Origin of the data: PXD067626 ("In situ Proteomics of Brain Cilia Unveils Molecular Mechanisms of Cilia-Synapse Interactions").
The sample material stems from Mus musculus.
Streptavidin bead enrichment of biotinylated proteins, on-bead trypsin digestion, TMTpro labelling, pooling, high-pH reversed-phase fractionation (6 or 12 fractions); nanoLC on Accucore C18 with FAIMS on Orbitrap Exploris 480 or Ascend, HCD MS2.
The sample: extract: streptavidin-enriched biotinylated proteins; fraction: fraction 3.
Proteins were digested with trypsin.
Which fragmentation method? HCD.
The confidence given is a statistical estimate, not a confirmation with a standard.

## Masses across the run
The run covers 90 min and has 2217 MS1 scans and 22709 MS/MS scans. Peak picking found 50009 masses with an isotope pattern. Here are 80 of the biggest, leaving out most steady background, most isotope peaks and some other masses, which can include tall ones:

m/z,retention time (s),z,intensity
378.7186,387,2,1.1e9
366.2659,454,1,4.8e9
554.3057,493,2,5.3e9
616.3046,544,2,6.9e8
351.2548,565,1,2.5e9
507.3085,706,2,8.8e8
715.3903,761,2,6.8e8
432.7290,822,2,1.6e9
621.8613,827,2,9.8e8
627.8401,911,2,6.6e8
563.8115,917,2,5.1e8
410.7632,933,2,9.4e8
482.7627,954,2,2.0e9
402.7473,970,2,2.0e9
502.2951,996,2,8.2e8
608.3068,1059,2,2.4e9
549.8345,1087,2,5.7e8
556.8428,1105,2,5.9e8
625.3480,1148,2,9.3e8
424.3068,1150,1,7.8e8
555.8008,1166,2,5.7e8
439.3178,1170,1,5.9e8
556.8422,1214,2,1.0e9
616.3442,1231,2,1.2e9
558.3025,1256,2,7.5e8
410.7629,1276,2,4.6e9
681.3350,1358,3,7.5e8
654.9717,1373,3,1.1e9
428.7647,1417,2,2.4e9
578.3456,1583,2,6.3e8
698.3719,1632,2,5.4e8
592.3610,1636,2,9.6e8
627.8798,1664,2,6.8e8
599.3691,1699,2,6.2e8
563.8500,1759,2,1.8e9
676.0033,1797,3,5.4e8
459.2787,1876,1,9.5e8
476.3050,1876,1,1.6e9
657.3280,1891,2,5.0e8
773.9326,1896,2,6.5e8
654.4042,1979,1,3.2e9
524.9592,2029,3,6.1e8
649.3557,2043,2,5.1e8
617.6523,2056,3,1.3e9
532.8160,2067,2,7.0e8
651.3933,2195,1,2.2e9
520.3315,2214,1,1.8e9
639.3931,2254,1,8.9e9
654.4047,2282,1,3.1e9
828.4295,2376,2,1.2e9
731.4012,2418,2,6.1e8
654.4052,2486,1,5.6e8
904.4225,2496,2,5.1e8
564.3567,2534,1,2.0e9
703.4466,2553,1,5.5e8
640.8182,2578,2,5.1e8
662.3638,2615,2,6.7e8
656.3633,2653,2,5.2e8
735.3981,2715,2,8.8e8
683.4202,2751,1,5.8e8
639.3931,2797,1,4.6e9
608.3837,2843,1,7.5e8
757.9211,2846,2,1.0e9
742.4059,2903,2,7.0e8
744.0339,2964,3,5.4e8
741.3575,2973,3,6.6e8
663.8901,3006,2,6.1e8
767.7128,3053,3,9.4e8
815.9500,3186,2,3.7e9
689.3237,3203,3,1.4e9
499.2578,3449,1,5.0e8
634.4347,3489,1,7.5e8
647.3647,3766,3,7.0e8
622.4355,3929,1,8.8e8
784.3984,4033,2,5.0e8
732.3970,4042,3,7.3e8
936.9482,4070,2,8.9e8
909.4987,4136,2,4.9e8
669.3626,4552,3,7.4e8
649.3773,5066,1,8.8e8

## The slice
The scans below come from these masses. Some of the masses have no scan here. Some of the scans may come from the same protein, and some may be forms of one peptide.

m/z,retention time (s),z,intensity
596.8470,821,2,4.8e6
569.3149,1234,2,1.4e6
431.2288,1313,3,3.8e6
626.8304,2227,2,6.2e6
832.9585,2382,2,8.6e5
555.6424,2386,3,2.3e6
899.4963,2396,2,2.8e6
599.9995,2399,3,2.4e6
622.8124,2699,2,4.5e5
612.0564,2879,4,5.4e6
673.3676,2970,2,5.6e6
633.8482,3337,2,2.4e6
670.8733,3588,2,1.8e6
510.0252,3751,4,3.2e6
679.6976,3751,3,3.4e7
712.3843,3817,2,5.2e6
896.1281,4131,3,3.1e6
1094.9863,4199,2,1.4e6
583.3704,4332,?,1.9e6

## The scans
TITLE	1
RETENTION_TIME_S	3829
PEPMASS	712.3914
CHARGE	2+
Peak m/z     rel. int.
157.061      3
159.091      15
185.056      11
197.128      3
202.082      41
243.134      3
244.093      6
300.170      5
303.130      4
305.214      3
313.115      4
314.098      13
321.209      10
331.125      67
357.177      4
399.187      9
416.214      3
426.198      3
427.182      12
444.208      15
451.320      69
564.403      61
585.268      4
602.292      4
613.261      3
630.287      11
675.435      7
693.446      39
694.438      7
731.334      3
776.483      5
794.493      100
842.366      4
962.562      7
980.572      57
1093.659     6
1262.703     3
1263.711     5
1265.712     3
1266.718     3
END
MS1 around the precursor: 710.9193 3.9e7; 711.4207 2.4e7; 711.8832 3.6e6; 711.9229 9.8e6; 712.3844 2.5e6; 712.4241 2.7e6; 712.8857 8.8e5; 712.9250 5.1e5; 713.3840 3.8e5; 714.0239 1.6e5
Assigned peaks: y1 451.320 | y2 564.403 | y3 693.446 | y4 794.493 | y5 980.572 | y6 1093.659 | b2 202.082 | b3 331.125 | b4 444.208 | b5 630.287 | b6 731.334 | y3-H2O 675.435 | y4-H2O 776.483 | y5-H2O 962.562 | b2-NH3 185.056 | b3-H2O 313.115 | b3-NH3 314.098 | b4-H2O 426.198 | b4-NH3 427.182 | b5-NH3 613.261 | b7-H2O 842.366 | a3 303.130 | a4 416.214 | a5 602.292 | internal EL 243.134 | internal NE 244.093 | internal LW 300.170 | internal NEL 357.177 | W immonium 159.091 | whole tag 305.214
Call: SNELWTEIK[TMTpro] (prob. 99%)
Source protein: Exportin-2 (Cse1l, Q9ERK4)

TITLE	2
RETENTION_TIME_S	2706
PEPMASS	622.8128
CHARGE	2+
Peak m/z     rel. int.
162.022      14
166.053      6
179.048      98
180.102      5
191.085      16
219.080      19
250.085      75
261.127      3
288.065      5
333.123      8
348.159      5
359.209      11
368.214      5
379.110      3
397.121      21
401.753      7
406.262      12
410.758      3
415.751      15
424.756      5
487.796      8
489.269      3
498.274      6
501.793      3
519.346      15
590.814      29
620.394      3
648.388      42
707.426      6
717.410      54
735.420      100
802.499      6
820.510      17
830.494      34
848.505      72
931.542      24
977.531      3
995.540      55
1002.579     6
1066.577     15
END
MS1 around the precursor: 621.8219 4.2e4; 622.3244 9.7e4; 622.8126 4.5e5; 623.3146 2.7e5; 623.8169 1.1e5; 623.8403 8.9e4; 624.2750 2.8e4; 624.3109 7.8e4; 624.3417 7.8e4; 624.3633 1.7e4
Assigned peaks: y1 179.048 | y2 250.085 | y3 397.121 | b1 406.262 | b2 519.346 | b3 648.388 | b4 735.420 | b5 848.505 | b6 995.540 | b7 1066.577 | y3-CH4SO 333.123 | y3-H2O 379.110 | b4-H2O 717.410 | b5-H2O 830.494 | b6-CH4SO 931.542 | b6-H2O 977.531 | b7-CH4SO 1002.579 | a3 620.394 | a4 707.426 | a5 820.510 | p-CH4SO++ 590.814 | internal M[Oxidation]A-CO 191.085 | internal M[Oxidation]A 219.080 | internal IM[Oxidation] 261.127 | internal SIM[Oxidation] 348.159
Call: [TMTpro]-TLESIM[Oxidation]AC[Carbamidomethyl] (prob. 99%)
Source protein: Guanine nucleotide-binding protein G(q) subunit alpha (Gnaq, P21279)

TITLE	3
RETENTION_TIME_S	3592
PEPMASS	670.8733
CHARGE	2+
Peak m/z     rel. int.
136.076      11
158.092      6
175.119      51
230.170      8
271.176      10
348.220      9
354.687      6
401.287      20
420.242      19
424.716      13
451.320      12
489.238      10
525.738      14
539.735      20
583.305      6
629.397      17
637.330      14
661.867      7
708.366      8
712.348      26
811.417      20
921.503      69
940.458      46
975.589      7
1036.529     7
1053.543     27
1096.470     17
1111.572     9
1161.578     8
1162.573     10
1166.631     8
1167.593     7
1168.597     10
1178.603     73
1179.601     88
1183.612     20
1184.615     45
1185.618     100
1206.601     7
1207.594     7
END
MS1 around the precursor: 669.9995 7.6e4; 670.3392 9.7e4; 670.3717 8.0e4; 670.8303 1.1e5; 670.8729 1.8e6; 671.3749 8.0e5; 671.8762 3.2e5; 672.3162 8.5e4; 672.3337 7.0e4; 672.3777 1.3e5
Assigned peaks: y1 175.119 | y3 401.287 | y5 629.397 | y7 921.503 | b1 420.242 | b2 583.305 | b3 712.348 | b4 811.417 | b5 940.458 | b6 1053.543 | b7 1166.631 | y1-NH3 158.092 | y2-NH3 271.176 | p-H2O++ 661.867 | Y immonium 136.076
Call: [TMTpro]-DYEVELLR (prob. 99%)
Source protein: Nucleolar transcription factor 1 (Ubtf, P25976)

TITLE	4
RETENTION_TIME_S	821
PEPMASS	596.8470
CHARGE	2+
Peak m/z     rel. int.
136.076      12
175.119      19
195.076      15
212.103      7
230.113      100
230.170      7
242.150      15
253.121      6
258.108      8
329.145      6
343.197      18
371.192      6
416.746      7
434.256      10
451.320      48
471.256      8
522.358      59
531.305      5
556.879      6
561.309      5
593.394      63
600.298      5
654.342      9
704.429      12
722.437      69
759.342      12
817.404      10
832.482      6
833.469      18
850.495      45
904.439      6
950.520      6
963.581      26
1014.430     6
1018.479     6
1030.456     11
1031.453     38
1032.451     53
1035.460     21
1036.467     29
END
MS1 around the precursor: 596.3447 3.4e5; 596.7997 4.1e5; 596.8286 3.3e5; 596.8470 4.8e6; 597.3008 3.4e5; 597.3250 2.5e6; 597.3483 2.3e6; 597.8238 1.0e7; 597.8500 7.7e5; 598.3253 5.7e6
Assigned peaks: y1 451.320 | y2 522.358 | y3 593.394 | y4 722.437 | y5 850.495 | y6 963.581 | b2 230.113 | b3 343.197 | b4 471.256 | b5 600.298 | y4-H2O 704.429 | y5-H2O 832.482 | y5-NH3 833.469 | y5-H2O++ 416.746 | b2-H2O 212.103 | internal QI 242.150 | internal QE 258.108 | internal QEA 329.145 | internal IQE 371.192
Call: TQIQEAAK[TMTpro] (prob. 99%)
Source protein: Testican-2 (Spock2, Q9ER58)

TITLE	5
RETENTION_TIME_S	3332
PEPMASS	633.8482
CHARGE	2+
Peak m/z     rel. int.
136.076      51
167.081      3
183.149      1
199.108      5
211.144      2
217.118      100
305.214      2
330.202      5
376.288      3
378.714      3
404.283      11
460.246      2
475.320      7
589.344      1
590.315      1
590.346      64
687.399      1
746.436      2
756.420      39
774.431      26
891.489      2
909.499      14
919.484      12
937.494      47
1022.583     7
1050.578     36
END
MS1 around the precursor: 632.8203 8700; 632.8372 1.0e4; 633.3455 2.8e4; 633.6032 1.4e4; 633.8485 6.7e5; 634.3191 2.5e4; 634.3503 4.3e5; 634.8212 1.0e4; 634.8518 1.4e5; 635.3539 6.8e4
Assigned peaks: y2 217.118 | y3 330.202 | b1 404.283 | b2 475.320 | b3 590.346 | b4 687.399 | b5 774.431 | b6 937.494 | b7 1050.578 | y2-H2O 199.108 | b5-H2O 756.420 | b6-H2O 919.484 | a1 376.288 | a5 746.436 | a6 909.499 | a7 1022.583 | internal LP-CO 183.149 | internal LP 211.144 | Y immonium 136.076 | whole tag 305.214
Call: [TMTpro]-VADPSYLPT (prob. 99%)
Source protein: Guanine nucleotide-binding protein G(q) subunit alpha (Gnaq, P21279)

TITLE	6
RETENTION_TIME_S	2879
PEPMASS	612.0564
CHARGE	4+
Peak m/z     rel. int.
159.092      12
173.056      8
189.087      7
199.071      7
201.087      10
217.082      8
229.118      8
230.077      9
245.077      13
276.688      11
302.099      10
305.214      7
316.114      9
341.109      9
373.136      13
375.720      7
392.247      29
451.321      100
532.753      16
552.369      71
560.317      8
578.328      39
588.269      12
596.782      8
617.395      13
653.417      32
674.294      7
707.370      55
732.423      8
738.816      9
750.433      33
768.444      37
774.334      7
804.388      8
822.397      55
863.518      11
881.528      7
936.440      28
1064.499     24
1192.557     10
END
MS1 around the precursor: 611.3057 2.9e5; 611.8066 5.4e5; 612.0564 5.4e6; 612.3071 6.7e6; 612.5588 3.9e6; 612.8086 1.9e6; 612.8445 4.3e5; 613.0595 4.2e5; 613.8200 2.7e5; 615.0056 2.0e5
Assigned peaks: y1 451.321 | y2 552.369 | y2++ 276.688 | y3 653.417 | y4 768.444 | y5 881.528 | b1 392.247 | b2 578.328 | b3 707.370 | b4 822.397 | b5 936.440 | b6 1064.499 | b7 1192.557 | y4-H2O 750.433 | y4-H2O++ 375.720 | y5-H2O 863.518 | b2-H2O 560.317 | b4-H2O 804.388 | internal GD 173.056 | internal DT-CO 189.087 | internal DT-H2O 199.071 | internal EA 201.087 | internal DT 217.082 | internal LD 229.118 | internal DN 230.077 | internal ED 245.077 | internal GDE 302.099 | internal DEA 316.114 | internal GDEA 373.136 | W immonium 159.092 | whole tag 305.214
Call: [TMTpro]-SWEDNQQGDEALDTTK[TMTpro] (prob. 99%)
Source protein: Testican-2 (Spock2, Q9ER58)

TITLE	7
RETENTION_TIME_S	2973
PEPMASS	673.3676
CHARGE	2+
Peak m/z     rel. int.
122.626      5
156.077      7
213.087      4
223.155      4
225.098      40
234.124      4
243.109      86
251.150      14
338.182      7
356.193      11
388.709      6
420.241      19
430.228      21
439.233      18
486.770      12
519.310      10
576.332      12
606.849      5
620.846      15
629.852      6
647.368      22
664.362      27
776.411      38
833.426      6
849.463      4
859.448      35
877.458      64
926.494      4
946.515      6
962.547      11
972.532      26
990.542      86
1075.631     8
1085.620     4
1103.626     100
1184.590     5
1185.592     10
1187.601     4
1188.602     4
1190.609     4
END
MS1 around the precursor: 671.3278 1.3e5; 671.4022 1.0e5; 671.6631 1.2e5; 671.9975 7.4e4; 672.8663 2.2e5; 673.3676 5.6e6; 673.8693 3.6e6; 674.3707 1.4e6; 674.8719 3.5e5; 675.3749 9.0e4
Assigned peaks: y2 243.109 | y3 356.193 | y9 926.494 | b1 420.241 | b2 519.310 | b3 576.332 | b4 647.368 | b5 776.411 | b6 877.458 | b7 990.542 | b8 1103.626 | b9++ 620.846 | y2-H2O 225.098 | y3-H2O 338.182 | b6-H2O 859.448 | b7-H2O 972.532 | b8-H2O 1085.620 | a6 849.463 | a7 962.547 | a8 1075.631 | p-H2O++ 664.362 | internal LH-CO 223.155 | internal LH 251.150
Call: [TMTpro]-DVGAETLLHS (prob. 99%)
Source protein: Cytosolic non-specific dipeptidase (Cndp2, Q9D1A2)

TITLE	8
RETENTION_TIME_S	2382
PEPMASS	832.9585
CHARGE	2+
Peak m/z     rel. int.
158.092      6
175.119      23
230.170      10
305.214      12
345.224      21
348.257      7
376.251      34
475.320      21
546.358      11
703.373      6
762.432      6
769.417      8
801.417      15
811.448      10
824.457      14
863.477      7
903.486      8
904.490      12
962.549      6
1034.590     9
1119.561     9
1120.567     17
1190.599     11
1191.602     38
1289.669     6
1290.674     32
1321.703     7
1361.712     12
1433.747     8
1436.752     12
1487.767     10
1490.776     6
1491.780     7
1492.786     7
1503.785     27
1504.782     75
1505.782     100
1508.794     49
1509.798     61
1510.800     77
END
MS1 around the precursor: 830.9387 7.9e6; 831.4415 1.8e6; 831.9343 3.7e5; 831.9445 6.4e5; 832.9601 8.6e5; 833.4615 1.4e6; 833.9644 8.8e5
Assigned peaks: y1 175.119 | y3 345.224 | y7 703.373 | y9 903.486 | y11 1119.561 | y12 1190.599 | y13 1289.669 | b1 376.251 | b2 475.320 | b3 546.358 | b5 762.432 | b6 863.477 | b7 962.549 | y1-NH3 158.092 | a1 348.257 | whole tag 305.214
Call: [TMTpro]-AVASETVATGEGLR (prob. 99%)
Source protein: Tripartite motif-containing protein 2 (Trim2, Q9ESN6)

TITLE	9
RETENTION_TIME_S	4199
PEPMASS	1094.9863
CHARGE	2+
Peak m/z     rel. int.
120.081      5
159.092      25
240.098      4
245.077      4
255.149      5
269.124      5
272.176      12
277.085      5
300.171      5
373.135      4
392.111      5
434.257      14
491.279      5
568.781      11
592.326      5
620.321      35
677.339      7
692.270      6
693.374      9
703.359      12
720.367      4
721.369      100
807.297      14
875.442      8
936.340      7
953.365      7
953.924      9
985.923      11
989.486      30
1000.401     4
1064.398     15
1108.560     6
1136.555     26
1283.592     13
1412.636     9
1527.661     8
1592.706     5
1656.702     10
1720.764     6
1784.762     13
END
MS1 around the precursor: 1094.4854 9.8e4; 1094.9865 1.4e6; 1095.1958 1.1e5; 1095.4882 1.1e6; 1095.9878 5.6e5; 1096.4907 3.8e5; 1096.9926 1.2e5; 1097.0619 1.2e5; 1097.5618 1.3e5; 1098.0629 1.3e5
Assigned peaks: b1 434.257 | b2 491.279 | b3 620.321 | b4 721.369 | b6 875.442 | b7 989.486 | b8 1136.555 | b9 1283.592 | b10 1412.636 | b11 1527.661 | b12 1656.702 | b13 1784.762 | b4-H2O 703.359 | b12-CH4SO 1592.706 | b13-CH4SO 1720.764 | a3 592.326 | a4 693.374 | a8 1108.560 | internal ED 245.077 | internal PGN 269.124 | internal WL-CO 272.176 | internal M[Oxidation]E 277.085 | internal WL 300.171 | internal DEQ 373.135 | internal M[Oxidation]ED 392.111 | internal PGNFM[Oxidation]E 692.270 | F immonium 120.081 | W immonium 159.092
Call: [TMTpro]-EGETPGNFM[Oxidation]EDEQWLS (prob. 99%)
Source protein: Testican-2 (Spock2, Q9ER58)

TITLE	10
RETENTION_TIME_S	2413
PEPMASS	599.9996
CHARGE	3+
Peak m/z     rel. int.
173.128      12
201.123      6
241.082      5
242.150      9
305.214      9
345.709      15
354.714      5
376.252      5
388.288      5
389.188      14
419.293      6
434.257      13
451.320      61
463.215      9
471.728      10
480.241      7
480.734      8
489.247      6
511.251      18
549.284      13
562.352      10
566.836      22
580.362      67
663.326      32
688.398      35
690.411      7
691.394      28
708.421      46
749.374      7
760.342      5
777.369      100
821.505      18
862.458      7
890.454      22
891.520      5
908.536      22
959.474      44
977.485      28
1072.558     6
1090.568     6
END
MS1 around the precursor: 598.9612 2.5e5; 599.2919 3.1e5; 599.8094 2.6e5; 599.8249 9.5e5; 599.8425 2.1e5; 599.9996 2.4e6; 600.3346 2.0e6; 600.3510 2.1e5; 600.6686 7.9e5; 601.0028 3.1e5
Assigned peaks: y1 451.320 | y2 580.362 | y3 708.421 | y3++ 354.714 | y4 821.505 | y5 908.536 | b1 434.257 | b2 549.284 | b3 663.326 | b4 777.369 | b5 890.454 | b6 977.485 | b7 1090.568 | y2-H2O 562.352 | y3-H2O 690.411 | y3-NH3 691.394 | y3-H2O++ 345.709 | b4-NH3 760.342 | b6-H2O 959.474 | b7-H2O 1072.558 | a4 749.374 | a5 862.458 | internal LS-CO 173.128 | internal LS 201.123 | internal LQ 242.150 | whole tag 305.214
Call: [TMTpro]-EDNNLSLQEK[TMTpro] (prob. 99%)
Source protein: Ras GTPase-activating-like protein IQGAP1 (Iqgap1, Q9JKF1)

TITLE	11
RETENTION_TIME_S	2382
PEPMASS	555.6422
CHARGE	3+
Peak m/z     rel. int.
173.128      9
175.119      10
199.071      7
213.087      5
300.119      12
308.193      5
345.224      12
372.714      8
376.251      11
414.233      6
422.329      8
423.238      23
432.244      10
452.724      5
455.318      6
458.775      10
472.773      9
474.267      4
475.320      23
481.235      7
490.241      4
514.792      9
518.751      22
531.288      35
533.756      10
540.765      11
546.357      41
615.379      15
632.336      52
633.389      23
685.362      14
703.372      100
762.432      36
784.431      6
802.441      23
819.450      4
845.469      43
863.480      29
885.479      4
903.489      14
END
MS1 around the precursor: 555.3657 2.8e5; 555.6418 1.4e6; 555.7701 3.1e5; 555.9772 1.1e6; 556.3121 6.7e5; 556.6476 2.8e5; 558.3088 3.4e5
Same neutral mass as scan 8, in a different charge state and at about the same time. Shared peaks include that scan's b2, b3, b5, b6, y1, y3, y7 and y9.
Assigned peaks: y1 175.119 | y3 345.224 | y4 474.267 | y5 531.288 | y6 632.336 | y7 703.372 | y8 802.441 | y9 903.489 | b1 376.251 | b2 475.320 | b3 546.357 | b4 633.389 | b5 762.432 | b6 863.480 | y7-H2O 685.362 | y8-H2O 784.431 | y9-H2O 885.479 | b4-H2O 615.379 | b6-H2O 845.469
Call: [TMTpro]-AVASETVATGEGLR (prob. 99%)
Source protein: Tripartite motif-containing protein 2 (Trim2, Q9ESN6)

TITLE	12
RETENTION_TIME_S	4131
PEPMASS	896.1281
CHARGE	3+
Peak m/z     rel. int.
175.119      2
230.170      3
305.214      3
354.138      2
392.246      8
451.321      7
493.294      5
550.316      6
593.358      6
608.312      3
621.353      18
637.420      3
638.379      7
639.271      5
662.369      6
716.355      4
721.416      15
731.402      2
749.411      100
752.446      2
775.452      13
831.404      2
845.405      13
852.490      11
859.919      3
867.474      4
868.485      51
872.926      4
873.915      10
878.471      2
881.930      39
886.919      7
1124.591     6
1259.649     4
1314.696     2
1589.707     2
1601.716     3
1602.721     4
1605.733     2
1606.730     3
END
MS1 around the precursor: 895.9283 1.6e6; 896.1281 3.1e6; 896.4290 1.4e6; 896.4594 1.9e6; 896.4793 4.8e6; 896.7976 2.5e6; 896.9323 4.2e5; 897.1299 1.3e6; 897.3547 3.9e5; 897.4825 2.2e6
Assigned peaks: y1 451.321 | y3 637.420 | y4 752.446 | y5 867.474 | b3 662.369 | b4 775.452 | b10 1314.696 | whole tag 305.214
Call: [TMTpro]-VEELPGDNGVEFTQDDSVK[TMTpro] (prob. 90%)
Source protein: F-box only protein 2 (Fbxo2, Q80UW2)

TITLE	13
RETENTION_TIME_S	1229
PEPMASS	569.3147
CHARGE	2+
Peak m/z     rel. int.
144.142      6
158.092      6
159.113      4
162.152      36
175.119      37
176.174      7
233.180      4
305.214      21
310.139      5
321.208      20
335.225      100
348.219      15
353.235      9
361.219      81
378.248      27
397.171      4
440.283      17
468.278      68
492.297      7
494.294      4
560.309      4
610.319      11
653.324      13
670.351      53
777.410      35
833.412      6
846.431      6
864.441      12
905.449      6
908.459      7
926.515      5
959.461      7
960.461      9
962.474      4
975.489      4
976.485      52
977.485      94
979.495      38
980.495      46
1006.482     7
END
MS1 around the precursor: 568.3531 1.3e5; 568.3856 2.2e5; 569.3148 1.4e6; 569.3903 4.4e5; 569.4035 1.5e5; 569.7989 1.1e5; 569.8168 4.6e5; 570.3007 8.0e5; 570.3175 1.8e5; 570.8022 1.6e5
Assigned peaks: y1 175.119 | y3 361.219 | y6 670.351 | b1 468.278 | b4 777.410 | b5 864.441 | y1-NH3 158.092 | y6-NH3 653.324 | b5-H2O 846.431 | a1 440.283 | p-H2O++ 560.309 | internal PPD 310.139 | internal PPDS 397.171 | whole tag 305.214
Call: [TMTpro]-YPPDSVR (prob. 90%)
Source protein: Histone-lysine N-methyltransferase SMYD3 (Smyd3, Q9CWR2)

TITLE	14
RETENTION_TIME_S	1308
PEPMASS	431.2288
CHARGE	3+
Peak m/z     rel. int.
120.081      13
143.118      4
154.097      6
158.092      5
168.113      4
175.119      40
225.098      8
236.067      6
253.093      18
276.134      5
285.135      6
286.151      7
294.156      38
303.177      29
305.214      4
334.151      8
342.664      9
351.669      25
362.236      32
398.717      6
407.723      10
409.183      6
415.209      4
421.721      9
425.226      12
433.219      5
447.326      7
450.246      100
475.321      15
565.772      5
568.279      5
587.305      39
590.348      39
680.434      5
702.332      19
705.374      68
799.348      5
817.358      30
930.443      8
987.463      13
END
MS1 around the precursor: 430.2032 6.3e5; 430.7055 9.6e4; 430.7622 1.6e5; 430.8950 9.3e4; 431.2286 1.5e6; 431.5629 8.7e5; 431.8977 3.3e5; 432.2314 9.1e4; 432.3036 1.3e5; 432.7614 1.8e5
Assigned peaks: y1 175.119 | y2 303.177 | y3 450.246 | y4 587.305 | y4++ 294.156 | y5 702.332 | y5++ 351.669 | y6 817.358 | y6++ 409.183 | y7 930.443 | b1 362.236 | b2 475.321 | b3 590.348 | b4 705.374 | b5++ 421.721 | y1-NH3 158.092 | y2-NH3 286.151 | y3-NH3 433.219 | y5-H2O++ 342.664 | y6-H2O 799.348 | a2 447.326 | p-H2O+++ 425.226 | internal DH-CO 225.098 | internal DH 253.093 | internal FQ 276.134 | internal HF 285.135 | F immonium 120.081 | whole tag 305.214
Call: [TMTpro]-GIDDHFQR (prob. 99%)
Source protein: Glypican-1 (Gpc1, Q9QZF2)

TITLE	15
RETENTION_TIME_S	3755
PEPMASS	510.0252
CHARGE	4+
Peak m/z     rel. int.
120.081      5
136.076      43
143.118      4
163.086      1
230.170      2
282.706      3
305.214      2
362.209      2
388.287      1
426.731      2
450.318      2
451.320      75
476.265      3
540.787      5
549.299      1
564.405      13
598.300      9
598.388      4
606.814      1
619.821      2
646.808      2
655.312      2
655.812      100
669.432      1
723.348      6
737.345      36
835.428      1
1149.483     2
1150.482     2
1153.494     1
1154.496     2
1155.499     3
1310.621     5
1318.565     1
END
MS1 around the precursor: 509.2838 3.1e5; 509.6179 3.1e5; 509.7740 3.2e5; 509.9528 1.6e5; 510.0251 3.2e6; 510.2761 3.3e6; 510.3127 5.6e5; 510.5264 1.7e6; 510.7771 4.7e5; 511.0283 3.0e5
Assigned peaks: y1 451.320 | y2 564.405 | y2++ 282.706 | b3++ 362.209 | b4++ 426.731 | b5++ 476.265 | b6++ 540.787 | b7++ 598.300 | b8 1310.621 | b8++ 655.812 | b9++ 737.345 | b4-NH3 835.428 | b8-H2O++ 646.808 | F immonium 120.081 | Y immonium 136.076 | whole tag 305.214
Call: [TMTpro]-FRDEVEDDYIK[TMTpro] (prob. 99%)
Source protein: Testican-2 (Spock2, Q9ER58)

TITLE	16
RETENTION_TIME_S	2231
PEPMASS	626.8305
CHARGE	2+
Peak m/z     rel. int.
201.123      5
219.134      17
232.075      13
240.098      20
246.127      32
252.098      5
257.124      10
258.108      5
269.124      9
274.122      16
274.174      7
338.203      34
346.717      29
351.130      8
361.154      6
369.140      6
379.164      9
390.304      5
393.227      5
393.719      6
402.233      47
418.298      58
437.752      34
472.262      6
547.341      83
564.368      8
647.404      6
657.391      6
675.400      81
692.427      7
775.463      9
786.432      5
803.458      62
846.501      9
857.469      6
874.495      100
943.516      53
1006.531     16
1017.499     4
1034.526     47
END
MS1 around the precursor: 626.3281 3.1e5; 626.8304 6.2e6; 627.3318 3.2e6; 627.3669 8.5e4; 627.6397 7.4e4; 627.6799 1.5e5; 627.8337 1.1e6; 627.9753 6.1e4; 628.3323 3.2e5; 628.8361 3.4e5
Assigned peaks: y2 219.134 | y3 379.164 | b1 418.298 | b2 547.341 | b3 675.400 | b4 803.458 | b5 874.495 | b6 1034.526 | y2-H2O 201.123 | y3-H2O 361.154 | b3-H2O 657.391 | b4-NH3 786.432 | b5-NH3 857.469 | b6-NH3 1017.499 | a1 390.304 | a3 647.404 | a4 775.463 | a5 846.501 | a6 1006.531 | internal AC[Carbamidomethyl] 232.075 | internal EQ-H2O 240.098 | internal C[Carbamidomethyl]L-CO 246.127 | internal QQ 257.124 | internal EQ 258.108 | internal C[Carbamidomethyl]L 274.122
Call: [TMTpro]-LEQQAC[Carbamidomethyl]LS (prob. 99%)
Source protein: Testican-2 (Spock2, Q9ER58)

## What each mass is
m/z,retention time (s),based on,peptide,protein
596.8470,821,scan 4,TQIQEAAK[TMTpro],Spock2
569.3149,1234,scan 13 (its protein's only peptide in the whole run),[TMTpro]-YPPDSVR,Smyd3 (rests on one peptide)
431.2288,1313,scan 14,[TMTpro]-GIDDHFQR,Gpc1
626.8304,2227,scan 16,[TMTpro]-LEQQAC[Carbamidomethyl]LS,Spock2
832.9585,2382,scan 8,[TMTpro]-AVASETVATGEGLR,Trim2
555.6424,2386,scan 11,[TMTpro]-AVASETVATGEGLR,Trim2
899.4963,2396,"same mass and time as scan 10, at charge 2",[TMTpro]-EDNNLSLQEK[TMTpro],Iqgap1
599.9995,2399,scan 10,[TMTpro]-EDNNLSLQEK[TMTpro],Iqgap1
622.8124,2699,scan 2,[TMTpro]-TLESIM[Oxidation]AC[Carbamidomethyl],Gnaq
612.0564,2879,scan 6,[TMTpro]-SWEDNQQGDEALDTTK[TMTpro],Spock2
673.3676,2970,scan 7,[TMTpro]-DVGAETLLHS,Cndp2
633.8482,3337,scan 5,[TMTpro]-VADPSYLPT,Gnaq
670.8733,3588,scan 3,[TMTpro]-DYEVELLR,Ubtf
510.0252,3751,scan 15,[TMTpro]-FRDEVEDDYIK[TMTpro],Spock2
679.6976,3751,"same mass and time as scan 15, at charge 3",[TMTpro]-FRDEVEDDYIK[TMTpro],Spock2
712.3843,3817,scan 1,SNELWTEIK[TMTpro],Cse1l
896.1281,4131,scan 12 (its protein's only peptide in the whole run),[TMTpro]-VEELPGDNGVEFTQDDSVK[TMTpro],Fbxo2 (rests on one peptide)
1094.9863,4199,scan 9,[TMTpro]-EGETPGNFM[Oxidation]EDEQWLS,Spock2
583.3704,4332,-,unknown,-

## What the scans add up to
- Scans 2 and 5: 2 peptides of Guanine nucleotide-binding protein G(q) subunit alpha (Gnaq, P21279). These scans cover residues 2-9 and 167-175 of its 359 residues.
- Scans 4, 6, 9, 15 and 16: 5 peptides of Testican-2 (Spock2, Q9ER58). These scans cover residues 31-46, 61-87, 161-168 and 319-326 of its 423 residues.